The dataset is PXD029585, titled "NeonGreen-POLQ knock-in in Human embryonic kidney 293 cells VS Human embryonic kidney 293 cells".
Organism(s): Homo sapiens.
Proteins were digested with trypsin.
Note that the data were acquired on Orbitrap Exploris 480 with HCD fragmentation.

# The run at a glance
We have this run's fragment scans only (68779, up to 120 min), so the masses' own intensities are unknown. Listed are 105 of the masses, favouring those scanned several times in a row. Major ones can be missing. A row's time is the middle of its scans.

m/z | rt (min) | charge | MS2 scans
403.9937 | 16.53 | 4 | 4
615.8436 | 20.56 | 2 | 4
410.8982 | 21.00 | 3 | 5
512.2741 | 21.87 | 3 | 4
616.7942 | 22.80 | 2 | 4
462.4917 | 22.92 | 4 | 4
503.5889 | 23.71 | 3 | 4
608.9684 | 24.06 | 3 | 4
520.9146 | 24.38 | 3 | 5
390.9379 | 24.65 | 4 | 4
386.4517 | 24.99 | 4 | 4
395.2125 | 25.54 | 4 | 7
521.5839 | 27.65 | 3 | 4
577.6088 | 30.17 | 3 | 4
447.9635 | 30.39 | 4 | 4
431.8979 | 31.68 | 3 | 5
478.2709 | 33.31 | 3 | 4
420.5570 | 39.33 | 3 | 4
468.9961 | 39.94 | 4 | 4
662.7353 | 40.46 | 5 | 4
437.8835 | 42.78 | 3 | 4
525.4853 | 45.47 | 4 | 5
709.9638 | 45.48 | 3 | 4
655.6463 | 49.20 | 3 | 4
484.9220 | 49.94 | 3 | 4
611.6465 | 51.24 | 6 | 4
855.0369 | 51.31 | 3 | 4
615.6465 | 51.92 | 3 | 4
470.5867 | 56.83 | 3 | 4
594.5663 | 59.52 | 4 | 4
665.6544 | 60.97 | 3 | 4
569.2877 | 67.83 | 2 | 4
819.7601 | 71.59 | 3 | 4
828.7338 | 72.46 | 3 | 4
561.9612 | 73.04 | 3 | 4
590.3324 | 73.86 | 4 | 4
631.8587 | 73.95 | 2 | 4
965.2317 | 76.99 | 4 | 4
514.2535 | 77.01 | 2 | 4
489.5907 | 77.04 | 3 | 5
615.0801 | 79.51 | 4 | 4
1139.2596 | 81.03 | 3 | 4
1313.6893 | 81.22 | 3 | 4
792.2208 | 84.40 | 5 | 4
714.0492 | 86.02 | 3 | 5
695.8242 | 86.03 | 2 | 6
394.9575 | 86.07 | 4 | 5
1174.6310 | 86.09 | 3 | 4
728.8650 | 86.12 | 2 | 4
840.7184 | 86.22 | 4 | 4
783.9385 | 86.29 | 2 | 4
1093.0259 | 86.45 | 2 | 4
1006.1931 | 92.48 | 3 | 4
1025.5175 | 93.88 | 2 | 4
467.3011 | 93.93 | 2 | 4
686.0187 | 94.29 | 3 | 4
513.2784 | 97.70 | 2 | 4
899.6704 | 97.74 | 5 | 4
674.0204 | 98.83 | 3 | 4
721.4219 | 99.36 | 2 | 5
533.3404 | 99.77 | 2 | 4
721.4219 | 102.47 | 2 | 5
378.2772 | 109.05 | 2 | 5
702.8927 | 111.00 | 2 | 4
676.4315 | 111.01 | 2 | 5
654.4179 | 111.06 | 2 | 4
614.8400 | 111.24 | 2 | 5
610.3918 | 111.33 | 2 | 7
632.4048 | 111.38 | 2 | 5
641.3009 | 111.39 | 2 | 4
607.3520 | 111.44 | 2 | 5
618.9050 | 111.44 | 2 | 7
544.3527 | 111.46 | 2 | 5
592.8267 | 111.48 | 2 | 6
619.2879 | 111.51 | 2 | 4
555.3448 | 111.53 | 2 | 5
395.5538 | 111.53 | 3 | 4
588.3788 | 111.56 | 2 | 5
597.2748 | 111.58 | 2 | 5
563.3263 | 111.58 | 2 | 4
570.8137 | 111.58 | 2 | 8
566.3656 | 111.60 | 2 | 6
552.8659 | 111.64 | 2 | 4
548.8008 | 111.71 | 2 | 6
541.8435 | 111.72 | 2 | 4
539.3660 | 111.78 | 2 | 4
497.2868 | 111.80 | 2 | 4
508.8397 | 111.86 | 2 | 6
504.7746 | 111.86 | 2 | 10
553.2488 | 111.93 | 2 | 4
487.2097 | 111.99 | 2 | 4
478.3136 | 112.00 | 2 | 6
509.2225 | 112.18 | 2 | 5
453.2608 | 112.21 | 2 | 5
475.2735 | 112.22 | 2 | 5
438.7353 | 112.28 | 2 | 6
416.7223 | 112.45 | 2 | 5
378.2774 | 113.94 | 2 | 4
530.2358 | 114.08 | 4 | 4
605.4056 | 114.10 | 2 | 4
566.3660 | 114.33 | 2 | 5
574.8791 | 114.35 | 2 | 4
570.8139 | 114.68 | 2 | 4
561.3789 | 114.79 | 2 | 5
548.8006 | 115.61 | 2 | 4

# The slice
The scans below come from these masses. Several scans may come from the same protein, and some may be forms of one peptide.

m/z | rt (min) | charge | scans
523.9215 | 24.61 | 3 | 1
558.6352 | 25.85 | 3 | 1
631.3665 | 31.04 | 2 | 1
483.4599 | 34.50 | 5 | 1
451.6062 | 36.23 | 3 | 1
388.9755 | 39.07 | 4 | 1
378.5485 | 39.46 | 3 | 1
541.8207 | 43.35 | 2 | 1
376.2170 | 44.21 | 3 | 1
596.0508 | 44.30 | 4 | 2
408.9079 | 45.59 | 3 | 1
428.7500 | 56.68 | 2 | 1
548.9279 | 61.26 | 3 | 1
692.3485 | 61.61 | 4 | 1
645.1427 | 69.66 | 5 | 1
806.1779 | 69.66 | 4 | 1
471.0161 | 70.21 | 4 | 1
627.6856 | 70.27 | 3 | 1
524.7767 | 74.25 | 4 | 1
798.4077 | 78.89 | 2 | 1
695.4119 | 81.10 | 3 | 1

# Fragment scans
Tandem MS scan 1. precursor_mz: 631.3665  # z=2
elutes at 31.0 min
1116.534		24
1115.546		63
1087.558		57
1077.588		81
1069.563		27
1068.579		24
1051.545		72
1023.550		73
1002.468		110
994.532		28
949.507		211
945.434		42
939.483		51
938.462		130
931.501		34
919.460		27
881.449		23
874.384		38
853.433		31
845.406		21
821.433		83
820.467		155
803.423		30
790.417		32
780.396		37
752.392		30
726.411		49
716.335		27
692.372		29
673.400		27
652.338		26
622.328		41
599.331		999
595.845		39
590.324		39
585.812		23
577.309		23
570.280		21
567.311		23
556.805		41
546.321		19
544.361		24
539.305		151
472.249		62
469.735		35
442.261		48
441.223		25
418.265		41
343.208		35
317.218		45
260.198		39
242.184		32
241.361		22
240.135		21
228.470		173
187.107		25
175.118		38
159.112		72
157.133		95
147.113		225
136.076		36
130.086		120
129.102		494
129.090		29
Putative IDs:
1. ALKEFEQLRK 0.98
From: U3 small nucleolar RNA-associated protein 14 homolog A (UTP14A, Q9BVJ6)
Identified fragments:
1116.534		24 (n/a)
1115.546		63 (n/a)
1087.558		57 (n/a)
1077.588		81 (y8)
1069.563		27 (n/a)
1068.579		24 (n/a)
1051.545		72 (n/a)
1023.550		73 (n/a)
1002.468		110 (n/a)
994.532		28 (n/a)
949.507		211 (y7)
945.434		42 (n/a)
939.483		51 (n/a)
938.462		130 (n/a)
931.501		34 (y7-18)
919.460		27 (n/a)
881.449		23 (n/a)
874.384		38 (n/a)
853.433		31 (n/a)
845.406		21 (n/a)
821.433		83 (n/a)
820.467		155 (y6)
803.423		30 (n/a)
790.417		32 (n/a)
780.396		37 (n/a)
752.392		30 (n/a)
726.411		49 (n/a)
716.335		27 (n/a)
692.372		29 (n/a)
673.400		27 (y5)
652.338		26 (n/a)
622.328		41 (n/a)
599.331		999 (n/a)
595.845		39 (y9(2+))
590.324		39 (n/a)
585.812		23 (n/a)
577.309		23 (n/a)
570.280		21 (n/a)
567.311		23 (n/a)
556.805		41 (n/a)
546.321		19 (n/a)
544.361		24 (y4)
539.305		151 (y8(2+))
472.249		62 (n/a)
469.735		35 (n/a)
442.261		48 (b4)
441.223		25 (n/a)
418.265		41 (n/a)
343.208		35 (n/a)
317.218		45 (n/a)
260.198		39 (n/a)
242.184		32 (n/a)
241.361		22 (n/a)
240.135		21 (n/a)
228.470		173 (n/a)
187.107		25 (n/a)
175.118		38 (n/a)
159.112		72 (n/a)
157.133		95 (a2)
147.113		225 (y1)
136.076		36 (n/a)
130.086		120 (y1-17)
129.102		494 (y1-18)
129.090		29 (n/a)

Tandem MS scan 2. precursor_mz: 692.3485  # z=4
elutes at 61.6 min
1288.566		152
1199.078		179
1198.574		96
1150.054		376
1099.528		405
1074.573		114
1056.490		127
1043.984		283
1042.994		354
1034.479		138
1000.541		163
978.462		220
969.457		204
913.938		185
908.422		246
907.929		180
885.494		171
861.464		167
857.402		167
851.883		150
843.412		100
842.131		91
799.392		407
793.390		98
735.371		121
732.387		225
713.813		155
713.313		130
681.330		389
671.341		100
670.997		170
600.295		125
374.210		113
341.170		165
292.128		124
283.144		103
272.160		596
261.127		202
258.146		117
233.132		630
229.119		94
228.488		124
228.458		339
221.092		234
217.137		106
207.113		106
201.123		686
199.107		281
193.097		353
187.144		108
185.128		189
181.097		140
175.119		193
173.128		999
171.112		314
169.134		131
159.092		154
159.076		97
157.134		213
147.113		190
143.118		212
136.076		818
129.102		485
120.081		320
Putative IDs:
1. SLAVPTIEELEDEEERNHRQMIK 0.99
From: U3 small nucleolar RNA-associated protein 14 homolog A (UTP14A, Q9BVJ6)
Identified fragments:
1288.566		152 (n/a)
1199.078		179 (y19(2+) M+1)
1198.574		96 (y19(2+))
1150.054		376 (y18(2+))
1099.528		405 (y17(2+))
1074.573		114 (n/a)
1056.490		127 (n/a)
1043.984		283 (n/a)
1042.994		354 (y16(2+))
1034.479		138 (y16-17(2+))
1000.541		163 (n/a)
978.462		220 (y15(2+))
969.457		204 (b17-17(2+))
913.938		185 (y14(2+))
908.422		246 (n/a)
907.929		180 (n/a)
885.494		171 (n/a)
861.464		167 (n/a)
857.402		167 (y13(2+))
851.883		150 (n/a)
843.412		100 (n/a)
842.131		91 (n/a)
799.392		407 (y19(3+))
793.390		98 (n/a)
735.371		121 (y11(2+))
732.387		225 (n/a)
713.813		155 (n/a)
713.313		130 (n/a)
681.330		389 (n/a)
671.341		100 (n/a)
670.997		170 (n/a)
600.295		125 (n/a)
374.210		113 (y3-17)
341.170		165 (n/a)
292.128		124 (n/a)
283.144		103 (n/a)
272.160		596 (b3)
261.127		202 (n/a)
258.146		117 (n/a)
233.132		630 (n/a)
229.119		94 (n/a)
228.488		124 (n/a)
228.458		339 (n/a)
221.092		234 (n/a)
217.137		106 (n/a)
207.113		106 (n/a)
201.123		686 (b2)
199.107		281 (n/a)
193.097		353 (n/a)
187.144		108 (n/a)
185.128		189 (n/a)
181.097		140 (n/a)
175.119		193 (n/a)
173.128		999 (a2)
171.112		314 (n/a)
169.134		131 (n/a)
159.092		154 (n/a)
159.076		97 (n/a)
157.134		213 (n/a)
147.113		190 (y1)
143.118		212 (n/a)
136.076		818 (n/a)
129.102		485 (y1-18)
120.081		320 (n/a)

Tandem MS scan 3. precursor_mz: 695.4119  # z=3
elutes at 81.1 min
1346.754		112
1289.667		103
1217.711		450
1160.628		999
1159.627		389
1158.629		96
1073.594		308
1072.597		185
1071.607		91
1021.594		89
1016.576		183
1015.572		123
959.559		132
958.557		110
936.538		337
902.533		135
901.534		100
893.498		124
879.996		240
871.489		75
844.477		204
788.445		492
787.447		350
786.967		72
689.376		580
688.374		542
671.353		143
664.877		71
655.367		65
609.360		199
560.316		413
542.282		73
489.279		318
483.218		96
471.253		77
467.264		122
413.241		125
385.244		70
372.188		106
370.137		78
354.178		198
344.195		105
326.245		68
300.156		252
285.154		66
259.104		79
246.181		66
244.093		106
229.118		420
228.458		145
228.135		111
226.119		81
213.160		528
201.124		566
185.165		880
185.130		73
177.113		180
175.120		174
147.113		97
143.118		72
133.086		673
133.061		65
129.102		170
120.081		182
Putative IDs:
1. LVLADLLEPVKTSSSLATVK 0.99
From: U3 small nucleolar RNA-associated protein 14 homolog A (UTP14A, Q9BVJ6)
Identified fragments:
1346.754		112 (y13)
1289.667		103 (n/a)
1217.711		450 (y12)
1160.628		999 (n/a)
1159.627		389 (n/a)
1158.629		96 (n/a)
1073.594		308 (n/a)
1072.597		185 (n/a)
1071.607		91 (n/a)
1021.594		89 (y10)
1016.576		183 (n/a)
1015.572		123 (n/a)
959.559		132 (n/a)
958.557		110 (n/a)
936.538		337 (y18(2+))
902.533		135 (n/a)
901.534		100 (n/a)
893.498		124 (y9)
879.996		240 (y17(2+))
871.489		75 (y17-17(2+))
844.477		204 (y16(2+))
788.445		492 (n/a)
787.447		350 (n/a)
786.967		72 (y15(2+))
689.376		580 (n/a)
688.374		542 (n/a)
671.353		143 (n/a)
664.877		71 (y13-18(2+))
655.367		65 (n/a)
609.360		199 (y12(2+))
560.316		413 (n/a)
542.282		73 (n/a)
489.279		318 (n/a)
483.218		96 (n/a)
471.253		77 (n/a)
467.264		122 (n/a)
413.241		125 (internal LADL)
385.244		70 (internal LATV)
372.188		106 (n/a)
370.137		78 (n/a)
354.178		198 (n/a)
344.195		105 (n/a)
326.245		68 (b3)
300.156		252 (internal LAD)
285.154		66 (n/a)
259.104		79 (n/a)
246.181		66 (y2)
244.093		106 (n/a)
229.118		420 (n/a)
228.458		145 (n/a)
228.135		111 (n/a)
226.119		81 (n/a)
213.160		528 (b2)
201.124		566 (y4-17(2+))
185.165		880 (a2)
185.130		73 (n/a)
177.113		180 (n/a)
175.120		174 (n/a)
147.113		97 (y1)
143.118		72 (n/a)
133.086		673 (n/a)
133.061		65 (n/a)
129.102		170 (y1-18)
120.081		182 (n/a)

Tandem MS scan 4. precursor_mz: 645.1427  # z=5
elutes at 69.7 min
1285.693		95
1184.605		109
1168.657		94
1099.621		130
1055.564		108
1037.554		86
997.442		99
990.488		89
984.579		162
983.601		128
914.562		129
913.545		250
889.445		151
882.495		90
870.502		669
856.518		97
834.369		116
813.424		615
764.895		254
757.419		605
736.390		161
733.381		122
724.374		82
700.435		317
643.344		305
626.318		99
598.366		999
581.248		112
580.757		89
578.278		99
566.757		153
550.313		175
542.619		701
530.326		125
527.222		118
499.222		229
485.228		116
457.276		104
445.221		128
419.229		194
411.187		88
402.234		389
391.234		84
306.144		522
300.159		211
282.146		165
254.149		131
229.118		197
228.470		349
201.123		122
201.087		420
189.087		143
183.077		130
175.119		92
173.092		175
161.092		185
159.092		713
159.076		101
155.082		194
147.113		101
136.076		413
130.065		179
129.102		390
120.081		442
Putative IDs:
1. EAVEASKPKDVDLTLPGWGEWGGVGLKPSAK 0.90
From: U3 small nucleolar RNA-associated protein 14 homolog A (UTP14A, Q9BVJ6) (or a close relative)
Identified fragments:
1285.693		95 (y13)
1184.605		109 (n/a)
1168.657		94 (n/a)
1099.621		130 (y11)
1055.564		108 (n/a)
1037.554		86 (n/a)
997.442		99 (n/a)
990.488		89 (n/a)
984.579		162 (n/a)
983.601		128 (n/a)
914.562		129 (n/a)
913.545		250 (y10)
889.445		151 (n/a)
882.495		90 (n/a)
870.502		669 (n/a)
856.518		97 (y9)
834.369		116 (n/a)
813.424		615 (y16(2+))
764.895		254 (y15(2+))
757.419		605 (n/a)
736.390		161 (y14(2+))
733.381		122 (b14-18(2+))
724.374		82 (n/a)
700.435		317 (y7)
643.344		305 (y13(2+))
626.318		99 (b12-18(2+))
598.366		999 (n/a)
581.248		112 (n/a)
580.757		89 (n/a)
578.278		99 (n/a)
566.757		153 (n/a)
550.313		175 (y11(2+))
542.619		701 (y16(3+))
530.326		125 (y5)
527.222		118 (internal PGWGE)
499.222		229 (n/a)
485.228		116 (n/a)
457.276		104 (y10(2+))
445.221		128 (n/a)
419.229		194 (n/a)
411.187		88 (b4-18)
402.234		389 (y4)
391.234		84 (n/a)
306.144		522 (n/a)
300.159		211 (b3)
282.146		165 (b3-18)
254.149		131 (n/a)
229.118		197 (internal VE)
228.470		349 (n/a)
201.123		122 (y2-17)
201.087		420 (b2)
189.087		143 (n/a)
183.077		130 (b2-18)
175.119		92 (n/a)
173.092		175 (a2)
161.092		185 (n/a)
159.092		713 (immonium W)
159.076		101 (internal AS)
155.082		194 (internal PG)
147.113		101 (y1)
136.076		413 (n/a)
130.065		179 (n/a)
129.102		390 (y1-18)
120.081		442 (n/a)

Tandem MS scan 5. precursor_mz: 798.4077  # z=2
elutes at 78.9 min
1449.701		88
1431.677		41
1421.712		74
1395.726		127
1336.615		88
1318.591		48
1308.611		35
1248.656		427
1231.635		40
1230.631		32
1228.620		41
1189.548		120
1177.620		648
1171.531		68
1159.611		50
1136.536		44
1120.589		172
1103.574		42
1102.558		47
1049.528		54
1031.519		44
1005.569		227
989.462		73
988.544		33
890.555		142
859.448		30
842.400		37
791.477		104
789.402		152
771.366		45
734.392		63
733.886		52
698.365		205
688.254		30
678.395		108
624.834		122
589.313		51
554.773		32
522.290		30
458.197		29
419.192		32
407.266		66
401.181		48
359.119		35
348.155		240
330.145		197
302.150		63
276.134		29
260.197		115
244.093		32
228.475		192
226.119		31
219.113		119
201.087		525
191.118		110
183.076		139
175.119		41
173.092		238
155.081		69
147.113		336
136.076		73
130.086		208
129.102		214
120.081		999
Putative IDs:
1. EAFAGDDVIRDFLK 0.99
From: U3 small nucleolar RNA-associated protein 14 homolog A (UTP14A, Q9BVJ6) (or a close relative)
Identified fragments:
1449.701		88 (b13)
1431.677		41 (b13-18)
1421.712		74 (a13)
1395.726		127 (y12)
1336.615		88 (b12)
1318.591		48 (n/a)
1308.611		35 (n/a)
1248.656		427 (y11)
1231.635		40 (y11-17)
1230.631		32 (n/a)
1228.620		41 (n/a)
1189.548		120 (b11)
1177.620		648 (y10)
1171.531		68 (b11-18)
1159.611		50 (y10-18)
1136.536		44 (n/a)
1120.589		172 (y9)
1103.574		42 (y9-17)
1102.558		47 (n/a)
1049.528		54 (n/a)
1031.519		44 (n/a)
1005.569		227 (y8)
989.462		73 (n/a)
988.544		33 (y8-17)
890.555		142 (n/a)
859.448		30 (n/a)
842.400		37 (n/a)
791.477		104 (y6)
789.402		152 (prec-18(2+))
771.366		45 (n/a)
734.392		63 (y13(2+) M+1)
733.886		52 (y13(2+))
698.365		205 (y12(2+))
688.254		30 (b7-18)
678.395		108 (y5)
624.834		122 (y11(2+))
589.313		51 (y10(2+))
554.773		32 (n/a)
522.290		30 (y4)
458.197		29 (n/a)
419.192		32 (b4)
407.266		66 (y3)
401.181		48 (b4-18)
359.119		35 (internal AGDD)
348.155		240 (b3)
330.145		197 (b3-18)
302.150		63 (n/a)
276.134		29 (internal FAG)
260.197		115 (y2)
244.093		32 (internal AGD)
228.475		192 (n/a)
226.119		31 (n/a)
219.113		119 (internal AF)
201.087		525 (b2)
191.118		110 (internal AF-28)
183.076		139 (b2-18)
175.119		41 (n/a)
173.092		238 (a2)
155.081		69 (n/a)
147.113		336 (y1)
136.076		73 (n/a)
130.086		208 (y1-17)
129.102		214 (y1-18)
120.081		999 (immonium F)

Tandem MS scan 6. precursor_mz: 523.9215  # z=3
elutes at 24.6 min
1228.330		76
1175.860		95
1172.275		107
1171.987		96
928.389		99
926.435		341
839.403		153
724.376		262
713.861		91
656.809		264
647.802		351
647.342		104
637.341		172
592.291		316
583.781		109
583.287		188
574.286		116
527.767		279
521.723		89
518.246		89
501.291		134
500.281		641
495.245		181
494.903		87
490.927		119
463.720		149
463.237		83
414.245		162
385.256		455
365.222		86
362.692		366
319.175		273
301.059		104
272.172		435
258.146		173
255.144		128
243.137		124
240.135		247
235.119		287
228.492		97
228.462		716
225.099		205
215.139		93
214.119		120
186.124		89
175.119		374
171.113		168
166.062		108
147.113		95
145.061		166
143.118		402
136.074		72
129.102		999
Putative IDs:
1. SGLEEKSDSHDIPR 0.99
From: Heme A synthase COX15 (COX15, Q7KZN9)
Identified fragments:
1228.330		76 (n/a)
1175.860		95 (n/a)
1172.275		107 (n/a)
1171.987		96 (n/a)
928.389		99 (n/a)
926.435		341 (y8)
839.403		153 (y7)
724.376		262 (y6)
713.861		91 (n/a)
656.809		264 (y11(2+))
647.802		351 (y11-18(2+))
647.342		104 (n/a)
637.341		172 (y5)
592.291		316 (y10(2+))
583.781		109 (y10-17(2+))
583.287		188 (y10-18(2+))
574.286		116 (n/a)
527.767		279 (y9(2+))
521.723		89 (n/a)
518.246		89 (prec-17(3+))
501.291		134 (n/a)
500.281		641 (y4)
495.245		181 (n/a)
494.903		87 (n/a)
490.927		119 (n/a)
463.720		149 (y8(2+))
463.237		83 (n/a)
414.245		162 (n/a)
385.256		455 (y3)
365.222		86 (n/a)
362.692		366 (y6(2+))
319.175		273 (y5(2+))
301.059		104 (n/a)
272.172		435 (y2)
258.146		173 (b3)
255.144		128 (y2-17)
243.137		124 (n/a)
240.135		247 (b3-18)
235.119		287 (n/a)
228.492		97 (n/a)
228.462		716 (n/a)
225.099		205 (internal SH)
215.139		93 (n/a)
214.119		120 (n/a)
186.124		89 (n/a)
175.119		374 (y1)
171.113		168 (internal GL)
166.062		108 (n/a)
147.113		95 (n/a)
145.061		166 (b2)
143.118		402 (internal GL-28)
136.074		72 (n/a)
129.102		999 (n/a)

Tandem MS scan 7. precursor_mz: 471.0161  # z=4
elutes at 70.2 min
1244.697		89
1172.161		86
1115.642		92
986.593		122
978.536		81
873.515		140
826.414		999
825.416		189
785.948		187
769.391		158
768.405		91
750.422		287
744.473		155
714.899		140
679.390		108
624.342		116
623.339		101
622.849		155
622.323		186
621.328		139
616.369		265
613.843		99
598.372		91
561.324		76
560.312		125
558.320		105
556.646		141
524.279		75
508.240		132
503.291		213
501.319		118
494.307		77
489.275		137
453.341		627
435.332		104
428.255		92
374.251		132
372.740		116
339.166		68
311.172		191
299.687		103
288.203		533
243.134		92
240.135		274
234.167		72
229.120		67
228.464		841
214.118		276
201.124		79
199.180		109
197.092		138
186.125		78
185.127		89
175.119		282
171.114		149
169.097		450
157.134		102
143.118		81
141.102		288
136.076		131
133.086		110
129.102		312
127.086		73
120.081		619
Putative IDs:
1. VNPAAALEELEKIEKAR 0.99
From: U3 small nucleolar RNA-associated protein 14 homolog A (UTP14A, Q9BVJ6)
Identified fragments:
1244.697		89 (y10)
1172.161		86 (n/a)
1115.642		92 (y9)
986.593		122 (y8)
978.536		81 (n/a)
873.515		140 (y7)
826.414		999 (n/a)
825.416		189 (n/a)
785.948		187 (y14(2+))
769.391		158 (n/a)
768.405		91 (n/a)
750.422		287 (y13(2+))
744.473		155 (y6)
714.899		140 (y12(2+))
679.390		108 (y11(2+))
624.342		116 (b12-18(2+))
623.339		101 (n/a)
622.849		155 (y10(2+))
622.323		186 (n/a)
621.328		139 (n/a)
616.369		265 (y5)
613.843		99 (y10-18(2+))
598.372		91 (y5-18)
561.324		76 (n/a)
560.312		125 (n/a)
558.320		105 (y9(2+))
556.646		141 (y15(3+))
524.279		75 (b6)
508.240		132 (n/a)
503.291		213 (y4)
501.319		118 (n/a)
494.307		77 (n/a)
489.275		137 (n/a)
453.341		627 (n/a)
435.332		104 (n/a)
428.255		92 (y7-18(2+))
374.251		132 (y3)
372.740		116 (y6(2+))
339.166		68 (n/a)
311.172		191 (b3)
299.687		103 (y5-18(2+))
288.203		533 (n/a)
243.134		92 (n/a)
240.135		274 (internal PAA)
234.167		72 (n/a)
229.120		67 (n/a)
228.464		841 (n/a)
214.118		276 (b2)
201.124		79 (n/a)
199.180		109 (n/a)
197.092		138 (b2-17)
186.125		78 (a2)
185.127		89 (n/a)
175.119		282 (y1)
171.114		149 (n/a)
169.097		450 (n/a)
157.134		102 (n/a)
143.118		81 (n/a)
141.102		288 (n/a)
136.076		131 (n/a)
133.086		110 (n/a)
129.102		312 (n/a)
127.086		73 (n/a)
120.081		619 (n/a)

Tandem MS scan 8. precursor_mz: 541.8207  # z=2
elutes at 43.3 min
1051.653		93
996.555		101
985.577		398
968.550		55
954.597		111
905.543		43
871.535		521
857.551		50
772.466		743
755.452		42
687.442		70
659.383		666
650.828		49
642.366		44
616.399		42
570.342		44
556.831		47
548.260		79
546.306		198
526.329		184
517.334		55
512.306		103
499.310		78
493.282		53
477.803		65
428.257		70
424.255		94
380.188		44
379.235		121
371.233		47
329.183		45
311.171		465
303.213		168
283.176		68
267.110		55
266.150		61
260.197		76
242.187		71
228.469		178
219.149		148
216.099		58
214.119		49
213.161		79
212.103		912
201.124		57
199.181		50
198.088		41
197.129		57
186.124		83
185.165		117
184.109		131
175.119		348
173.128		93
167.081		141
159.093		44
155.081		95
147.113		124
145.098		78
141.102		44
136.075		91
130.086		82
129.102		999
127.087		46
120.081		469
Putative IDs:
1. PNVIINEKR 0.99
From: U3 small nucleolar RNA-associated protein 14 homolog A (UTP14A, Q9BVJ6)
Identified fragments:
1051.653		93 (n/a)
996.555		101 (n/a)
985.577		398 (y8)
968.550		55 (y8-17)
954.597		111 (n/a)
905.543		43 (n/a)
871.535		521 (y7)
857.551		50 (n/a)
772.466		743 (y6)
755.452		42 (n/a)
687.442		70 (n/a)
659.383		666 (y5)
650.828		49 (n/a)
642.366		44 (n/a)
616.399		42 (n/a)
570.342		44 (n/a)
556.831		47 (n/a)
548.260		79 (n/a)
546.306		198 (n/a)
526.329		184 (n/a)
517.334		55 (n/a)
512.306		103 (n/a)
499.310		78 (n/a)
493.282		53 (n/a)
477.803		65 (n/a)
428.257		70 (n/a)
424.255		94 (b4)
380.188		44 (n/a)
379.235		121 (n/a)
371.233		47 (n/a)
329.183		45 (n/a)
311.171		465 (b3)
303.213		168 (y2)
283.176		68 (a3)
267.110		55 (n/a)
266.150		61 (n/a)
260.197		76 (n/a)
242.187		71 (n/a)
228.469		178 (n/a)
219.149		148 (n/a)
216.099		58 (n/a)
214.119		49 (internal NV)
213.161		79 (internal VI)
212.103		912 (b2)
201.124		57 (n/a)
199.181		50 (n/a)
198.088		41 (n/a)
197.129		57 (n/a)
186.124		83 (internal NV-28)
185.165		117 (internal VI-28)
184.109		131 (a2)
175.119		348 (y1)
173.128		93 (n/a)
167.081		141 (n/a)
159.093		44 (n/a)
155.081		95 (n/a)
147.113		124 (n/a)
145.098		78 (n/a)
141.102		44 (n/a)
136.075		91 (n/a)
130.086		82 (n/a)
129.102		999 (n/a)
127.087		46 (n/a)
120.081		469 (n/a)

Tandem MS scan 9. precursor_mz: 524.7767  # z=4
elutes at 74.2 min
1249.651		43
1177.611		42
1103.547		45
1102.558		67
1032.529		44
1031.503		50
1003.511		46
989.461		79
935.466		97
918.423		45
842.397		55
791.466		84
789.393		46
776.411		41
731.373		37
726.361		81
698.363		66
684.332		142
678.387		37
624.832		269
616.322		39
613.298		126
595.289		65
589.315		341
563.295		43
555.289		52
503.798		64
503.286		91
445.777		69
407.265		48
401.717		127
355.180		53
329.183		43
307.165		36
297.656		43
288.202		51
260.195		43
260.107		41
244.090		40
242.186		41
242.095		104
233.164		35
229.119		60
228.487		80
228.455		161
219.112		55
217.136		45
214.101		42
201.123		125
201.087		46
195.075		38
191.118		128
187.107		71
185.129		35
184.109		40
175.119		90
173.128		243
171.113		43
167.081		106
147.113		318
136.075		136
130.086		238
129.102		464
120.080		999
Relative to scan 5, this peptide measures about 500.28 Da heavier. Recurring here: scan 5's y2, y3, y5, y6, y10, y10(2+), y11(2+) and y12(2+).
Putative IDs:
1. QMIKEAFAGDDVIRDFLK 0.99
From: U3 small nucleolar RNA-associated protein 14 homolog A (UTP14A, Q9BVJ6) (or a close relative)
Identified fragments:
1249.651		43 (n/a)
1177.611		42 (y10)
1103.547		45 (n/a)
1102.558		67 (n/a)
1032.529		44 (n/a)
1031.503		50 (n/a)
1003.511		46 (n/a)
989.461		79 (n/a)
935.466		97 (n/a)
918.423		45 (n/a)
842.397		55 (n/a)
791.466		84 (y6)
789.393		46 (y14-18(2+))
776.411		41 (n/a)
731.373		37 (n/a)
726.361		81 (n/a)
698.363		66 (y12(2+))
684.332		142 (b6-17)
678.387		37 (y5)
624.832		269 (y11(2+))
616.322		39 (y11-17(2+))
613.298		126 (b5-17)
595.289		65 (n/a)
589.315		341 (y10(2+))
563.295		43 (n/a)
555.289		52 (n/a)
503.798		64 (n/a)
503.286		91 (y8(2+))
445.777		69 (y7(2+))
407.265		48 (y3)
401.717		127 (n/a)
355.180		53 (b3-18)
329.183		43 (internal KEA)
307.165		36 (n/a)
297.656		43 (n/a)
288.202		51 (n/a)
260.195		43 (y2)
260.107		41 (b2)
244.090		40 (internal AGD)
242.186		41 (y2-18)
242.095		104 (b2-18)
233.164		35 (n/a)
229.119		60 (n/a)
228.487		80 (n/a)
228.455		161 (n/a)
219.112		55 (internal AF)
217.136		45 (n/a)
214.101		42 (n/a)
201.123		125 (n/a)
201.087		46 (internal EA)
195.075		38 (n/a)
191.118		128 (internal AF-28)
187.107		71 (n/a)
185.129		35 (n/a)
184.109		40 (n/a)
175.119		90 (n/a)
173.128		243 (n/a)
171.113		43 (n/a)
167.081		106 (n/a)
147.113		318 (y1)
136.075		136 (n/a)
130.086		238 (y1-17)
129.102		464 (y1-18)
120.080		999 (immonium F)

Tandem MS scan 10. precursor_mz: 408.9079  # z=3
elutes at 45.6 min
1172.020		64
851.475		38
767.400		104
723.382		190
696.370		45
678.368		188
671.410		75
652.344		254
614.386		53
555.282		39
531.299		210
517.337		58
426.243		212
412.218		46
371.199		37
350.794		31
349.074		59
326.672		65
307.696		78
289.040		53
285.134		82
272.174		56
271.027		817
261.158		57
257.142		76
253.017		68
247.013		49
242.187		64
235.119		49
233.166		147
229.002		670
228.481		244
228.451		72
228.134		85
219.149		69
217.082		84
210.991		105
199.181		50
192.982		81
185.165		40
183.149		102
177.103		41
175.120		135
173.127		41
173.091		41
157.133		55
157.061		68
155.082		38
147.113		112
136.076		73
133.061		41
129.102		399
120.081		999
Putative IDs:
1. FLIKAPEGPPR 0.99
From: U3 small nucleolar RNA-associated protein 14 homolog A (UTP14A, Q9BVJ6) (or a close relative)
Identified fragments:
1172.020		64 (n/a)
851.475		38 (y8)
767.400		104 (n/a)
723.382		190 (y7)
696.370		45 (n/a)
678.368		188 (n/a)
671.410		75 (n/a)
652.344		254 (y6)
614.386		53 (n/a)
555.282		39 (y5)
531.299		210 (n/a)
517.337		58 (n/a)
426.243		212 (y4)
412.218		46 (n/a)
371.199		37 (n/a)
350.794		31 (n/a)
349.074		59 (n/a)
326.672		65 (y6(2+))
307.696		78 (n/a)
289.040		53 (n/a)
285.134		82 (n/a)
272.174		56 (y2)
271.027		817 (n/a)
261.158		57 (b2)
257.142		76 (n/a)
253.017		68 (n/a)
247.013		49 (n/a)
242.187		64 (n/a)
235.119		49 (n/a)
233.166		147 (a2)
229.002		670 (n/a)
228.481		244 (n/a)
228.451		72 (n/a)
228.134		85 (n/a)
219.149		69 (n/a)
217.082		84 (n/a)
210.991		105 (n/a)
199.181		50 (n/a)
192.982		81 (n/a)
185.165		40 (n/a)
183.149		102 (n/a)
177.103		41 (n/a)
175.120		135 (y1)
173.127		41 (n/a)
173.091		41 (n/a)
157.133		55 (n/a)
157.061		68 (n/a)
155.082		38 (n/a)
147.113		112 (n/a)
136.076		73 (n/a)
133.061		41 (n/a)
129.102		399 (n/a)
120.081		999 (immonium F)

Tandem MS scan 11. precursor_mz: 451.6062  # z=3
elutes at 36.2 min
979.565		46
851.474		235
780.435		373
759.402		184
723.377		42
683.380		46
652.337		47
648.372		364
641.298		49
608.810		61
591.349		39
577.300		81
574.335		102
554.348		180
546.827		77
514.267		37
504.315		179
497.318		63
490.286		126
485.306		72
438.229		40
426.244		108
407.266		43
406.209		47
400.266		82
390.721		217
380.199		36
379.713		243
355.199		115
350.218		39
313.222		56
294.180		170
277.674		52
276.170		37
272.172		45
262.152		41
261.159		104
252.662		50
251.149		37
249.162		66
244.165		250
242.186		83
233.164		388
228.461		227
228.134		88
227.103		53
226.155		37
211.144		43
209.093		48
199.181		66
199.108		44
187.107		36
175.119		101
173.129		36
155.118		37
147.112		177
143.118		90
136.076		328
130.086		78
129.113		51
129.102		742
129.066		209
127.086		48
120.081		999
Against scan 10, the neutral mass is about 128.09 Da heavier. Recurring here: that scan's b2. Moved by the same mass, divided by the ion's charge: scan 10's y2 to 400.27 (y3 here), y4 to 554.35 (y5 here), y5 to 683.38 (y6 here), y6 to 780.44 (y7 here), y6(2+) to 390.72 (y7(2+) here).
Putative IDs:
1. FLIKAPEGPPRK 0.98
From: U3 small nucleolar RNA-associated protein 14 homolog A (UTP14A, Q9BVJ6) (or a close relative)
Identified fragments:
979.565		46 (y9)
851.474		235 (y8)
780.435		373 (y7)
759.402		184 (n/a)
723.377		42 (n/a)
683.380		46 (y6)
652.337		47 (n/a)
648.372		364 (n/a)
641.298		49 (n/a)
608.810		61 (n/a)
591.349		39 (n/a)
577.300		81 (n/a)
574.335		102 (n/a)
554.348		180 (y5)
546.827		77 (y10(2+))
514.267		37 (n/a)
504.315		179 (n/a)
497.318		63 (y4)
490.286		126 (y9(2+))
485.306		72 (b4-17)
438.229		40 (n/a)
426.244		108 (y8(2+))
407.266		43 (n/a)
406.209		47 (n/a)
400.266		82 (y3)
390.721		217 (y7(2+))
380.199		36 (n/a)
379.713		243 (n/a)
355.199		115 (n/a)
350.218		39 (n/a)
313.222		56 (internal IKA)
294.180		170 (n/a)
277.674		52 (y5(2+))
276.170		37 (n/a)
272.172		45 (n/a)
262.152		41 (n/a)
261.159		104 (b2)
252.662		50 (n/a)
251.149		37 (n/a)
249.162		66 (y4(2+))
244.165		250 (n/a)
242.186		83 (internal IK)
233.164		388 (a2)
228.461		227 (n/a)
228.134		88 (n/a)
227.103		53 (internal PE)
226.155		37 (n/a)
211.144		43 (n/a)
209.093		48 (internal PE-18)
199.181		66 (n/a)
199.108		44 (internal PE-28)
187.107		36 (n/a)
175.119		101 (n/a)
173.129		36 (n/a)
155.118		37 (n/a)
147.112		177 (y1)
143.118		90 (n/a)
136.076		328 (n/a)
130.086		78 (y1-17)
129.113		51 (immonium R)
129.102		742 (y1-18)
129.066		209 (n/a)
127.086		48 (n/a)
120.081		999 (immonium F)

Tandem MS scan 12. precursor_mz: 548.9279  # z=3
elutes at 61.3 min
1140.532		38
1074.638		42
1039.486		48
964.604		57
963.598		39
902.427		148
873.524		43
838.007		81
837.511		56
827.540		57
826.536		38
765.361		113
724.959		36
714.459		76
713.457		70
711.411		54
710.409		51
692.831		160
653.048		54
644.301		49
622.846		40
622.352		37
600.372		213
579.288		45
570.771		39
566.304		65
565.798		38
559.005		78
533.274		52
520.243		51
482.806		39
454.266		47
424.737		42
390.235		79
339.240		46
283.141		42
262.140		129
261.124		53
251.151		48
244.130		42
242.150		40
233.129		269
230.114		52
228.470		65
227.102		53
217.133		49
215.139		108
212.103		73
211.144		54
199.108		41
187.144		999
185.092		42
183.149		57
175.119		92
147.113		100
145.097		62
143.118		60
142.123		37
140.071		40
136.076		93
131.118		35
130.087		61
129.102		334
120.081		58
Putative IDs:
1. PYPFTHHWQFER 0.99
From: U3 small nucleolar RNA-associated protein 14 homolog A (UTP14A, Q9BVJ6)
Identified fragments:
1140.532		38 (y8)
1074.638		42 (n/a)
1039.486		48 (y7)
964.604		57 (n/a)
963.598		39 (n/a)
902.427		148 (y6)
873.524		43 (n/a)
838.007		81 (n/a)
837.511		56 (n/a)
827.540		57 (n/a)
826.536		38 (n/a)
765.361		113 (y5)
724.959		36 (n/a)
714.459		76 (n/a)
713.457		70 (n/a)
711.411		54 (n/a)
710.409		51 (n/a)
692.831		160 (y10(2+))
653.048		54 (n/a)
644.301		49 (y9(2+))
622.846		40 (n/a)
622.352		37 (n/a)
600.372		213 (n/a)
579.288		45 (y4)
570.771		39 (y8(2+))
566.304		65 (n/a)
565.798		38 (n/a)
559.005		78 (n/a)
533.274		52 (n/a)
520.243		51 (y7(2+))
482.806		39 (n/a)
454.266		47 (n/a)
424.737		42 (n/a)
390.235		79 (n/a)
339.240		46 (n/a)
283.141		42 (n/a)
262.140		129 (n/a)
261.124		53 (b2)
251.151		48 (n/a)
244.130		42 (n/a)
242.150		40 (n/a)
233.129		269 (a2)
230.114		52 (n/a)
228.470		65 (n/a)
227.102		53 (n/a)
217.133		49 (n/a)
215.139		108 (n/a)
212.103		73 (n/a)
211.144		54 (n/a)
199.108		41 (n/a)
187.144		999 (n/a)
185.092		42 (n/a)
183.149		57 (n/a)
175.119		92 (y1)
147.113		100 (n/a)
145.097		62 (n/a)
143.118		60 (n/a)
142.123		37 (n/a)
140.071		40 (n/a)
136.076		93 (immonium Y)
131.118		35 (n/a)
130.087		61 (n/a)
129.102		334 (n/a)
120.081		58 (immonium F)

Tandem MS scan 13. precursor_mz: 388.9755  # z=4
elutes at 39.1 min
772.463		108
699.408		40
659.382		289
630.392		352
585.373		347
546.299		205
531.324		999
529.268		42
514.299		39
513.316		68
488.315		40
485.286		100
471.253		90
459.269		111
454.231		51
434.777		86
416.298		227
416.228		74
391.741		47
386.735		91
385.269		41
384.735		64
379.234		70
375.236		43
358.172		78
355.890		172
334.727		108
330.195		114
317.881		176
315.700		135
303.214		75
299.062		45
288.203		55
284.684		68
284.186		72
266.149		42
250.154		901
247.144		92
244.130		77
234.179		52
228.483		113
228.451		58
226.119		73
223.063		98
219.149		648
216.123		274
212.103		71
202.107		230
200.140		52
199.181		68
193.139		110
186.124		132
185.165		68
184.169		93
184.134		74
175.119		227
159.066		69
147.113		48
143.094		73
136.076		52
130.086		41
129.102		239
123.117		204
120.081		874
Against scan 8, the neutral mass is about 470.25 Da heavier. The peaks in common include scan 8's y1, y2, y5 and y6.
Putative IDs:
1. DKNLPNVIINEKR 0.99
From: U3 small nucleolar RNA-associated protein 14 homolog A (UTP14A, Q9BVJ6)
Identified fragments:
772.463		108 (y6)
699.408		40 (n/a)
659.382		289 (y5)
630.392		352 (n/a)
585.373		347 (n/a)
546.299		205 (y4)
531.324		999 (n/a)
529.268		42 (y4-17)
514.299		39 (n/a)
513.316		68 (n/a)
488.315		40 (n/a)
485.286		100 (n/a)
471.253		90 (b4)
459.269		111 (n/a)
454.231		51 (b4-17)
434.777		86 (n/a)
416.298		227 (n/a)
416.228		74 (n/a)
391.741		47 (n/a)
386.735		91 (y6(2+))
385.269		41 (n/a)
384.735		64 (n/a)
379.234		70 (n/a)
375.236		43 (n/a)
358.172		78 (b3)
355.890		172 (n/a)
334.727		108 (n/a)
330.195		114 (y5(2+))
317.881		176 (n/a)
315.700		135 (n/a)
303.214		75 (y2)
299.062		45 (n/a)
288.203		55 (n/a)
284.684		68 (n/a)
284.186		72 (n/a)
266.149		42 (n/a)
250.154		901 (n/a)
247.144		92 (n/a)
244.130		77 (b2)
234.179		52 (n/a)
228.483		113 (n/a)
228.451		58 (n/a)
226.119		73 (b2-18)
223.063		98 (n/a)
219.149		648 (n/a)
216.123		274 (n/a)
212.103		71 (n/a)
202.107		230 (n/a)
200.140		52 (n/a)
199.181		68 (n/a)
193.139		110 (n/a)
186.124		132 (n/a)
185.165		68 (n/a)
184.169		93 (n/a)
184.134		74 (n/a)
175.119		227 (y1)
159.066		69 (n/a)
147.113		48 (n/a)
143.094		73 (n/a)
136.076		52 (n/a)
130.086		41 (n/a)
129.102		239 (n/a)
123.117		204 (n/a)
120.081		874 (n/a)

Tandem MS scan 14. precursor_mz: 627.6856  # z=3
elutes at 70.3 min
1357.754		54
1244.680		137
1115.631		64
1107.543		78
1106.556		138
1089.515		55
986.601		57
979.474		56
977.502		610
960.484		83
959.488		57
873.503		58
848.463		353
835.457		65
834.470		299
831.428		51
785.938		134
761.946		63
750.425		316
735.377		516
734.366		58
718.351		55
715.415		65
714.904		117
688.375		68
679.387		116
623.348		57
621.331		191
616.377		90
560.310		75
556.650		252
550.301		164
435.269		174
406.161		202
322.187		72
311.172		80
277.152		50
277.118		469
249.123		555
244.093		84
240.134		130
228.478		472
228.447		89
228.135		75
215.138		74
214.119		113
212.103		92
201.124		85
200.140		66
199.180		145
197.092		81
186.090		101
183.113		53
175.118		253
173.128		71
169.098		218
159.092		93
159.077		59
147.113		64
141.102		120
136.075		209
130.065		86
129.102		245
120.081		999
Same neutral mass as scan 7, at another charge and at about the same time. Recurring here: that scan's y8, y9, y10, y11(2+), y12(2+), y13(2+), y14(2+) and y15(3+).
Putative IDs:
1. VNPAAALEELEKIEKAR 0.99
From: U3 small nucleolar RNA-associated protein 14 homolog A (UTP14A, Q9BVJ6)
Identified fragments:
1357.754		54 (y11)
1244.680		137 (y10)
1115.631		64 (y9)
1107.543		78 (n/a)
1106.556		138 (n/a)
1089.515		55 (n/a)
986.601		57 (y8)
979.474		56 (n/a)
977.502		610 (n/a)
960.484		83 (n/a)
959.488		57 (n/a)
873.503		58 (y7)
848.463		353 (n/a)
835.457		65 (n/a)
834.470		299 (y15(2+))
831.428		51 (n/a)
785.938		134 (y14(2+))
761.946		63 (n/a)
750.425		316 (y13(2+))
735.377		516 (n/a)
734.366		58 (n/a)
718.351		55 (n/a)
715.415		65 (n/a)
714.904		117 (y12(2+))
688.375		68 (n/a)
679.387		116 (y11(2+))
623.348		57 (n/a)
621.331		191 (n/a)
616.377		90 (y5)
560.310		75 (n/a)
556.650		252 (y15(3+))
550.301		164 (n/a)
435.269		174 (n/a)
406.161		202 (n/a)
322.187		72 (n/a)
311.172		80 (b3)
277.152		50 (n/a)
277.118		469 (n/a)
249.123		555 (n/a)
244.093		84 (n/a)
240.134		130 (n/a)
228.478		472 (n/a)
228.447		89 (n/a)
228.135		75 (n/a)
215.138		74 (n/a)
214.119		113 (b2)
212.103		92 (n/a)
201.124		85 (n/a)
200.140		66 (n/a)
199.180		145 (n/a)
197.092		81 (b2-17)
186.090		101 (n/a)
183.113		53 (n/a)
175.118		253 (y1)
173.128		71 (n/a)
169.098		218 (n/a)
159.092		93 (n/a)
159.077		59 (n/a)
147.113		64 (n/a)
141.102		120 (n/a)
136.075		209 (n/a)
130.065		86 (n/a)
129.102		245 (n/a)
120.081		999 (n/a)
Likely interfering peptide: FEELNADLFR, 2+, precursor 627.31. Ions: b2 277.12, y2 322.19, b3 406.16, y3 435.27, y4 550.30, y5 621.33, y6 735.38, y7 848.46, y8 977.50

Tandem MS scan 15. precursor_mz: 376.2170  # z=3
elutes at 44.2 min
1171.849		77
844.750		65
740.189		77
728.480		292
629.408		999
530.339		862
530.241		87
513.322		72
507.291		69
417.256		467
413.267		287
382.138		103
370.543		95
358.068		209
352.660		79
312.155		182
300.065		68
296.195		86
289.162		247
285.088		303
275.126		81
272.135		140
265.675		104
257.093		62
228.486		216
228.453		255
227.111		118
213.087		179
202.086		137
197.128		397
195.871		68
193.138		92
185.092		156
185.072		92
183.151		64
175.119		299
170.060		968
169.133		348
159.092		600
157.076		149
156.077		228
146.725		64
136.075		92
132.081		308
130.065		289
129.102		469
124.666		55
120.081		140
Putative IDs:
1. WDPVVLKNR 0.99
From: U3 small nucleolar RNA-associated protein 14 homolog A (UTP14A, Q9BVJ6)
Identified fragments:
1171.849		77 (n/a)
844.750		65 (n/a)
740.189		77 (n/a)
728.480		292 (y6)
629.408		999 (y5)
530.339		862 (y4)
530.241		87 (n/a)
513.322		72 (n/a)
507.291		69 (n/a)
417.256		467 (y3)
413.267		287 (y7(2+))
382.138		103 (n/a)
370.543		95 (prec-17(3+))
358.068		209 (n/a)
352.660		79 (n/a)
312.155		182 (internal DPV)
300.065		68 (n/a)
296.195		86 (internal PVV)
289.162		247 (y2)
285.088		303 (n/a)
275.126		81 (n/a)
272.135		140 (y2-17)
265.675		104 (y4(2+))
257.093		62 (n/a)
228.486		216 (n/a)
228.453		255 (n/a)
227.111		118 (n/a)
213.087		179 (internal DP)
202.086		137 (n/a)
197.128		397 (internal PV)
195.871		68 (n/a)
193.138		92 (n/a)
185.092		156 (internal DP-28)
185.072		92 (n/a)
183.151		64 (n/a)
175.119		299 (y1)
170.060		968 (n/a)
169.133		348 (internal PV-28)
159.092		600 (immonium W)
157.076		149 (n/a)
156.077		228 (n/a)
146.725		64 (n/a)
136.075		92 (n/a)
132.081		308 (n/a)
130.065		289 (n/a)
129.102		469 (n/a)
124.666		55 (n/a)
120.081		140 (n/a)

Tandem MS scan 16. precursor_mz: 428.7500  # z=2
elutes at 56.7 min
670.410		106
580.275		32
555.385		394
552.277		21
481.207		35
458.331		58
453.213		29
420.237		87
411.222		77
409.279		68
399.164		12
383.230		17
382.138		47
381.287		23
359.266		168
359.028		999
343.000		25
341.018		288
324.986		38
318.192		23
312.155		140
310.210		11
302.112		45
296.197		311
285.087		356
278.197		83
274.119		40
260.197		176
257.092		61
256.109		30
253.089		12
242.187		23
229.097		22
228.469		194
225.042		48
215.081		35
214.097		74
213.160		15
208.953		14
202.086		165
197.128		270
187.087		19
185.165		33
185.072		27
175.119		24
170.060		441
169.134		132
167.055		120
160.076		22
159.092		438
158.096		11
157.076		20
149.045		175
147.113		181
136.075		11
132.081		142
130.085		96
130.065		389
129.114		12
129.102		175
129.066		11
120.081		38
Relative to scan 15, the neutral mass is about 270.14 Da lighter. Shifted by that mass, divided by the ion's charge: scan 15's y3 to 147.11 (y1 here), y4 to 260.20 (y2 here), y5 to 359.27 (y3 here), y6 to 458.33 (y4 here), y7(2+) to 278.20 (y5(2+) here).
Putative IDs:
1. WDPVVLK 0.99
From: U3 small nucleolar RNA-associated protein 14 homolog A (UTP14A, Q9BVJ6)
Identified fragments:
670.410		106 (y6)
580.275		32 (n/a)
555.385		394 (y5)
552.277		21 (n/a)
481.207		35 (n/a)
458.331		58 (y4)
453.213		29 (n/a)
420.237		87 (prec-17(2+))
411.222		77 (internal DPVV)
409.279		68 (internal PVVL)
399.164		12 (b3)
383.230		17 (n/a)
382.138		47 (n/a)
381.287		23 (n/a)
359.266		168 (y3)
359.028		999 (n/a)
343.000		25 (n/a)
341.018		288 (n/a)
324.986		38 (n/a)
318.192		23 (n/a)
312.155		140 (internal DPV)
310.210		11 (n/a)
302.112		45 (b2)
296.197		311 (internal PVV)
285.087		356 (n/a)
278.197		83 (y5(2+))
274.119		40 (a2)
260.197		176 (y2)
257.092		61 (n/a)
256.109		30 (n/a)
253.089		12 (n/a)
242.187		23 (y2-18)
229.097		22 (n/a)
228.469		194 (n/a)
225.042		48 (n/a)
215.081		35 (n/a)
214.097		74 (n/a)
213.160		15 (n/a)
208.953		14 (n/a)
202.086		165 (n/a)
197.128		270 (n/a)
187.087		19 (n/a)
185.165		33 (n/a)
185.072		27 (n/a)
175.119		24 (n/a)
170.060		441 (n/a)
169.134		132 (n/a)
167.055		120 (n/a)
160.076		22 (n/a)
159.092		438 (immonium W)
158.096		11 (n/a)
157.076		20 (n/a)
149.045		175 (n/a)
147.113		181 (y1)
136.075		11 (n/a)
132.081		142 (n/a)
130.085		96 (y1-17)
130.065		389 (n/a)
129.114		12 (n/a)
129.102		175 (y1-18)
129.066		11 (n/a)
120.081		38 (n/a)

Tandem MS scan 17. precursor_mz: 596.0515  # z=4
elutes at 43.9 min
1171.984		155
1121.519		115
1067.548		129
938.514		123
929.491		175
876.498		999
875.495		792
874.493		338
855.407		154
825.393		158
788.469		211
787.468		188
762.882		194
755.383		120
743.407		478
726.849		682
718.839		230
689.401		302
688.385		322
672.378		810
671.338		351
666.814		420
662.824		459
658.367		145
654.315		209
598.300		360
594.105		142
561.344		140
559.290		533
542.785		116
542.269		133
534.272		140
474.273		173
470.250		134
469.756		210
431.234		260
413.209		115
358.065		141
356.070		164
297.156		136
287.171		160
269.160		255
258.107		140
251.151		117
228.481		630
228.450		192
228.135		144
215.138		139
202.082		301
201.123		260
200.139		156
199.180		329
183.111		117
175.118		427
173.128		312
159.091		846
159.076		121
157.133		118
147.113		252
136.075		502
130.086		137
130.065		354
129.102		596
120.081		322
Putative IDs:
1. QRFQQHLEQEQWALQQQR 0.99
From: Centrosomal protein of 131 kDa (CEP131, Q9UPN4)
Identified fragments:
1171.984		155 (n/a)
1121.519		115 (n/a)
1067.548		129 (b8)
938.514		123 (n/a)
929.491		175 (y7)
876.498		999 (n/a)
875.495		792 (n/a)
874.493		338 (n/a)
855.407		154 (b13(2+))
825.393		158 (n/a)
788.469		211 (n/a)
787.468		188 (n/a)
762.882		194 (n/a)
755.383		120 (n/a)
743.407		478 (y6)
726.849		682 (b11(2+))
718.839		230 (n/a)
689.401		302 (n/a)
688.385		322 (n/a)
672.378		810 (y5)
671.338		351 (n/a)
666.814		420 (n/a)
662.824		459 (b10(2+))
658.367		145 (n/a)
654.315		209 (b10-17(2+))
598.300		360 (b9(2+))
594.105		142 (n/a)
561.344		140 (n/a)
559.290		533 (y4)
542.785		116 (n/a)
542.269		133 (y4-17)
534.272		140 (b8(2+))
474.273		173 (n/a)
470.250		134 (n/a)
469.756		210 (b7(2+))
431.234		260 (y3)
413.209		115 (b6(2+))
358.065		141 (n/a)
356.070		164 (n/a)
297.156		136 (n/a)
287.171		160 (n/a)
269.160		255 (n/a)
258.107		140 (n/a)
251.151		117 (n/a)
228.481		630 (n/a)
228.450		192 (n/a)
228.135		144 (n/a)
215.138		139 (n/a)
202.082		301 (n/a)
201.123		260 (n/a)
200.139		156 (n/a)
199.180		329 (n/a)
183.111		117 (n/a)
175.118		427 (y1)
173.128		312 (n/a)
159.091		846 (immonium W)
159.076		121 (n/a)
157.133		118 (n/a)
147.113		252 (n/a)
136.075		502 (n/a)
130.086		137 (n/a)
130.065		354 (n/a)
129.102		596 (n/a)
120.081		322 (immonium F)

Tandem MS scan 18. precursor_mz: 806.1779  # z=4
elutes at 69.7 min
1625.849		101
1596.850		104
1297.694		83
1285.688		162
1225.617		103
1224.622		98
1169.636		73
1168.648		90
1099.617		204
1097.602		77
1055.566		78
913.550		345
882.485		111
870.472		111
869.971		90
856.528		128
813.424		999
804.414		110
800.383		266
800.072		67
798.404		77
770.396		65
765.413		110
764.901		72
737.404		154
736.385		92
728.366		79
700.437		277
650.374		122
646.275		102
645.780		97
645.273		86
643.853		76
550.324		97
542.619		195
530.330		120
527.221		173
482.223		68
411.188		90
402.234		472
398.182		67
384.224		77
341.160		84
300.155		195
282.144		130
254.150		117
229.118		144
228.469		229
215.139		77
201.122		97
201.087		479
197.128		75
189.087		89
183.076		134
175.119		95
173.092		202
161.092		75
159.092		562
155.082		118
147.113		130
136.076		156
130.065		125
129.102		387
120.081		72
Same neutral mass as scan 4, at another charge and at about the same time. Shared peaks include that scan's y10, y11, y11(2+), y13, y14(2+), y15(2+), y16(2+) and y16(3+).
Putative IDs:
1. EAVEASKPKDVDLTLPGWGEWGGVGLKPSAK 0.99
From: U3 small nucleolar RNA-associated protein 14 homolog A (UTP14A, Q9BVJ6) (or a close relative)
Identified fragments:
1625.849		101 (y16)
1596.850		104 (b15)
1297.694		83 (n/a)
1285.688		162 (y13)
1225.617		103 (n/a)
1224.622		98 (n/a)
1169.636		73 (n/a)
1168.648		90 (n/a)
1099.617		204 (y11)
1097.602		77 (n/a)
1055.566		78 (n/a)
913.550		345 (y10)
882.485		111 (n/a)
870.472		111 (y17(2+) M+1)
869.971		90 (y17(2+))
856.528		128 (y9)
813.424		999 (y16(2+))
804.414		110 (y16-18(2+))
800.383		266 (n/a)
800.072		67 (n/a)
798.404		77 (n/a)
770.396		65 (b21(3+))
765.413		110 (n/a)
764.901		72 (y15(2+))
737.404		154 (n/a)
736.385		92 (y14(2+))
728.366		79 (n/a)
700.437		277 (y7)
650.374		122 (n/a)
646.275		102 (n/a)
645.780		97 (n/a)
645.273		86 (n/a)
643.853		76 (n/a)
550.324		97 (y11(2+))
542.619		195 (y16(3+))
530.330		120 (y5)
527.221		173 (internal PGWGE)
482.223		68 (b5-18)
411.188		90 (b4-18)
402.234		472 (y4)
398.182		67 (internal PGWG)
384.224		77 (y4-18)
341.160		84 (internal PGW)
300.155		195 (b3)
282.144		130 (b3-18)
254.150		117 (n/a)
229.118		144 (internal VE)
228.469		229 (n/a)
215.139		77 (y6(3+))
201.122		97 (y2-17)
201.087		479 (b2)
197.128		75 (n/a)
189.087		89 (n/a)
183.076		134 (b2-18)
175.119		95 (n/a)
173.092		202 (a2)
161.092		75 (n/a)
159.092		562 (immonium W)
155.082		118 (internal PG)
147.113		130 (y1)
136.076		156 (n/a)
130.065		125 (n/a)
129.102		387 (y1-18)
120.081		72 (n/a)

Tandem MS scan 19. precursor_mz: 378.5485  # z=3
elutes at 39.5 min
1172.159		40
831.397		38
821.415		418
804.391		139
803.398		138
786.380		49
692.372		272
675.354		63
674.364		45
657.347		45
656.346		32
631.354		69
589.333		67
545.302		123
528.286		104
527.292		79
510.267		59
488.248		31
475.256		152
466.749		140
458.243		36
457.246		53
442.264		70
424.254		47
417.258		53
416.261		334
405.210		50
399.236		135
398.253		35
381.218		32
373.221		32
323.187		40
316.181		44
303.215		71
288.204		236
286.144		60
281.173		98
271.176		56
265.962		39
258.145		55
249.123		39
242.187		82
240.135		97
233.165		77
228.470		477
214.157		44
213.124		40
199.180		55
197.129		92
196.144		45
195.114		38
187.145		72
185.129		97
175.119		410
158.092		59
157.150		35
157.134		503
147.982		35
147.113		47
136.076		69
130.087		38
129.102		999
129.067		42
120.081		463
Relative to scan 1, the neutral mass is about 128.09 Da lighter. Shared peaks include scan 1's b4. Shifted by that mass, divided by the ion's charge: that scan's y4 to 416.26 (y3 here), y5 to 545.30 (y4 here), y6 to 692.37 (y5 here), y7 to 821.42 (y6 here), y8(2+) to 475.26 (y7(2+) here).
Putative IDs:
1. ALKEFEQLR 0.99
From: U3 small nucleolar RNA-associated protein 14 homolog A (UTP14A, Q9BVJ6)
Identified fragments:
1172.159		40 (n/a)
831.397		38 (n/a)
821.415		418 (y6)
804.391		139 (y6-17)
803.398		138 (y6-18)
786.380		49 (n/a)
692.372		272 (y5)
675.354		63 (y5-17)
674.364		45 (y5-18)
657.347		45 (n/a)
656.346		32 (n/a)
631.354		69 (n/a)
589.333		67 (b5)
545.302		123 (y4)
528.286		104 (y4-17)
527.292		79 (y4-18)
510.267		59 (n/a)
488.248		31 (n/a)
475.256		152 (y7(2+))
466.749		140 (y7-17(2+))
458.243		36 (n/a)
457.246		53 (n/a)
442.264		70 (b4)
424.254		47 (b4-18)
417.258		53 (n/a)
416.261		334 (y3)
405.210		50 (internal KEF)
399.236		135 (y3-17)
398.253		35 (y3-18)
381.218		32 (n/a)
373.221		32 (n/a)
323.187		40 (n/a)
316.181		44 (n/a)
303.215		71 (n/a)
288.204		236 (y2)
286.144		60 (n/a)
281.173		98 (n/a)
271.176		56 (y2-17)
265.962		39 (n/a)
258.145		55 (internal KE)
249.123		39 (n/a)
242.187		82 (internal LK)
240.135		97 (internal KE-18)
233.165		77 (n/a)
228.470		477 (n/a)
214.157		44 (n/a)
213.124		40 (b4-17(2+))
199.180		55 (n/a)
197.129		92 (n/a)
196.144		45 (n/a)
195.114		38 (n/a)
187.145		72 (n/a)
185.129		97 (b2)
175.119		410 (y1)
158.092		59 (y1-17)
157.150		35 (n/a)
157.134		503 (a2)
147.982		35 (n/a)
147.113		47 (n/a)
136.076		69 (n/a)
130.087		38 (n/a)
129.102		999 (n/a)
129.067		42 (n/a)
120.081		463 (immonium F)

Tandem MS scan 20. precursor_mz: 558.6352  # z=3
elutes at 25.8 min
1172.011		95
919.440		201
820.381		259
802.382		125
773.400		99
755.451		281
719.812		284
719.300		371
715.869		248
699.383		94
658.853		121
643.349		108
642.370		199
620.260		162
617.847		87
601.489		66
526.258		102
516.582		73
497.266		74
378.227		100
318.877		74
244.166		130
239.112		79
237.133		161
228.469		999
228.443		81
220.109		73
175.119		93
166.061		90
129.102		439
Putative IDs:
1. SSSRSDLSVIQRNPK 0.90
From: U3 small nucleolar RNA-associated protein 14 homolog A (UTP14A, Q9BVJ6)
Identified fragments:
1172.011		95 (n/a)
919.440		201 (b9)
820.381		259 (b8)
802.382		125 (b8-18)
773.400		99 (n/a)
755.451		281 (y6)
719.812		284 (n/a)
719.300		371 (n/a)
715.869		248 (b13(2+))
699.383		94 (n/a)
658.853		121 (b12(2+))
643.349		108 (n/a)
642.370		199 (y5)
620.260		162 (b6)
617.847		87 (n/a)
601.489		66 (n/a)
526.258		102 (n/a)
516.582		73 (n/a)
497.266		74 (n/a)
378.227		100 (y6(2+))
318.877		74 (n/a)
244.166		130 (y2)
239.112		79 (n/a)
237.133		161 (n/a)
228.469		999 (n/a)
228.443		81 (n/a)
220.109		73 (n/a)
175.119		93 (n/a)
166.061		90 (n/a)
129.102		439 (y1-18)

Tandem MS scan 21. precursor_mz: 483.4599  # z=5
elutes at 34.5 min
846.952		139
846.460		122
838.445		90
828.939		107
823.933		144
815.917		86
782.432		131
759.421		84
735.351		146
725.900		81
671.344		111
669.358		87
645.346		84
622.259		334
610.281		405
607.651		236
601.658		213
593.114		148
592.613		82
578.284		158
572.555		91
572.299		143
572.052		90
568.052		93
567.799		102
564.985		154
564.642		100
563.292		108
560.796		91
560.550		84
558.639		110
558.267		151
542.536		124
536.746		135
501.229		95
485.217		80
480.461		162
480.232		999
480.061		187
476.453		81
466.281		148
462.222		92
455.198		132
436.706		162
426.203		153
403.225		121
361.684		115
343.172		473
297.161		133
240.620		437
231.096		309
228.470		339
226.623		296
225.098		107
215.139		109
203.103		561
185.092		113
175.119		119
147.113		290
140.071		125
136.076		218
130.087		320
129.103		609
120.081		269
Putative IDs:
1. RADHLEELLEQHRRPTPSTK 0.90
From: Centrosomal protein of 131 kDa (CEP131, Q9UPN4)
Identified fragments:
846.952		139 (n/a)
846.460		122 (y14(2+))
838.445		90 (n/a)
828.939		107 (n/a)
823.933		144 (n/a)
815.917		86 (n/a)
782.432		131 (n/a)
759.421		84 (n/a)
735.351		146 (n/a)
725.900		81 (n/a)
671.344		111 (n/a)
669.358		87 (n/a)
645.346		84 (y16(3+))
622.259		334 (n/a)
610.281		405 (n/a)
607.651		236 (y15(3+))
601.658		213 (n/a)
593.114		148 (n/a)
592.613		82 (n/a)
578.284		158 (n/a)
572.555		91 (n/a)
572.299		143 (n/a)
572.052		90 (n/a)
568.052		93 (n/a)
567.799		102 (n/a)
564.985		154 (n/a)
564.642		100 (y14(3+))
563.292		108 (n/a)
560.796		91 (n/a)
560.550		84 (n/a)
558.639		110 (n/a)
558.267		151 (n/a)
542.536		124 (n/a)
536.746		135 (n/a)
501.229		95 (n/a)
485.217		80 (n/a)
480.461		162 (n/a)
480.232		999 (b4)
480.061		187 (prec-17(5+))
476.453		81 (n/a)
466.281		148 (n/a)
462.222		92 (b4-18)
455.198		132 (n/a)
436.706		162 (n/a)
426.203		153 (b7(2+))
403.225		121 (y10(3+))
361.684		115 (b6(2+))
343.172		473 (b3)
297.161		133 (b5(2+))
240.620		437 (b4(2+))
231.096		309 (n/a)
228.470		339 (n/a)
226.623		296 (n/a)
225.098		107 (n/a)
215.139		109 (n/a)
203.103		561 (n/a)
185.092		113 (n/a)
175.119		119 (n/a)
147.113		290 (y1)
140.071		125 (n/a)
136.076		218 (n/a)
130.087		320 (y1-17)
129.103		609 (y1-18)
120.081		269 (n/a)

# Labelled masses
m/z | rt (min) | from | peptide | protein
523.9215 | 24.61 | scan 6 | SGLEEKSDSHDIPR | COX15
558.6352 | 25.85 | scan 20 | SSSRSDLSVIQRNPK | UTP14A
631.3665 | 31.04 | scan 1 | ALKEFEQLRK | UTP14A
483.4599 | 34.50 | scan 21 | RADHLEELLEQHRRPTPSTK | CEP131
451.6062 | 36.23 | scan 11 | FLIKAPEGPPRK | UTP14A (or a close relative)
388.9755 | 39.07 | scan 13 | DKNLPNVIINEKR | UTP14A
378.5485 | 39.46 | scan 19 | ALKEFEQLR | UTP14A
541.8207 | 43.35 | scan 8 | PNVIINEKR | UTP14A
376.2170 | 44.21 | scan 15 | WDPVVLKNR | UTP14A
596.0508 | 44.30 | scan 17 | QRFQQHLEQEQWALQQQR | CEP131
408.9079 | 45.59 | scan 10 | FLIKAPEGPPR | UTP14A (or a close relative)
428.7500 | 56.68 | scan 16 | WDPVVLK | UTP14A
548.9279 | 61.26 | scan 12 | PYPFTHHWQFER | UTP14A
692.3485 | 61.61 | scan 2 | SLAVPTIEELEDEEERNHRQMIK | UTP14A
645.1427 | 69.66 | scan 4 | EAVEASKPKDVDLTLPGWGEWGGVGLKPSAK | UTP14A (or a close relative)
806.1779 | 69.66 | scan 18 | EAVEASKPKDVDLTLPGWGEWGGVGLKPSAK | UTP14A (or a close relative)
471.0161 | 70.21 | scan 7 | VNPAAALEELEKIEKAR | UTP14A
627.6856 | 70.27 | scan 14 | VNPAAALEELEKIEKAR | UTP14A
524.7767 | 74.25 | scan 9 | QMIKEAFAGDDVIRDFLK | UTP14A (or a close relative)
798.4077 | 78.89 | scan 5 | EAFAGDDVIRDFLK | UTP14A (or a close relative)
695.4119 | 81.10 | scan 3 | LVLADLLEPVKTSSSLATVK | UTP14A

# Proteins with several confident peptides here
- Scans 1, 2, 3, 4, 5, 7, 8, 9, 10, 11, 12, 13, 14, 15, 16, 18, 19 and 20: 16 peptides of U3 small nucleolar RNA-associated protein 14 homolog A (UTP14A, Q9BVJ6). These scans cover residues 85-104, 144-152, 264-290, 574-610, 614-644, 649-673, 686-697 and 741-755 of its 771 residues. 5 of the peptides could also come from a close relative.
- Scans 17 and 21: 2 peptides of Centrosomal protein of 131 kDa (CEP131, Q9UPN4). These scans cover residues 776-793 and 1064-1083 of its 1083 residues.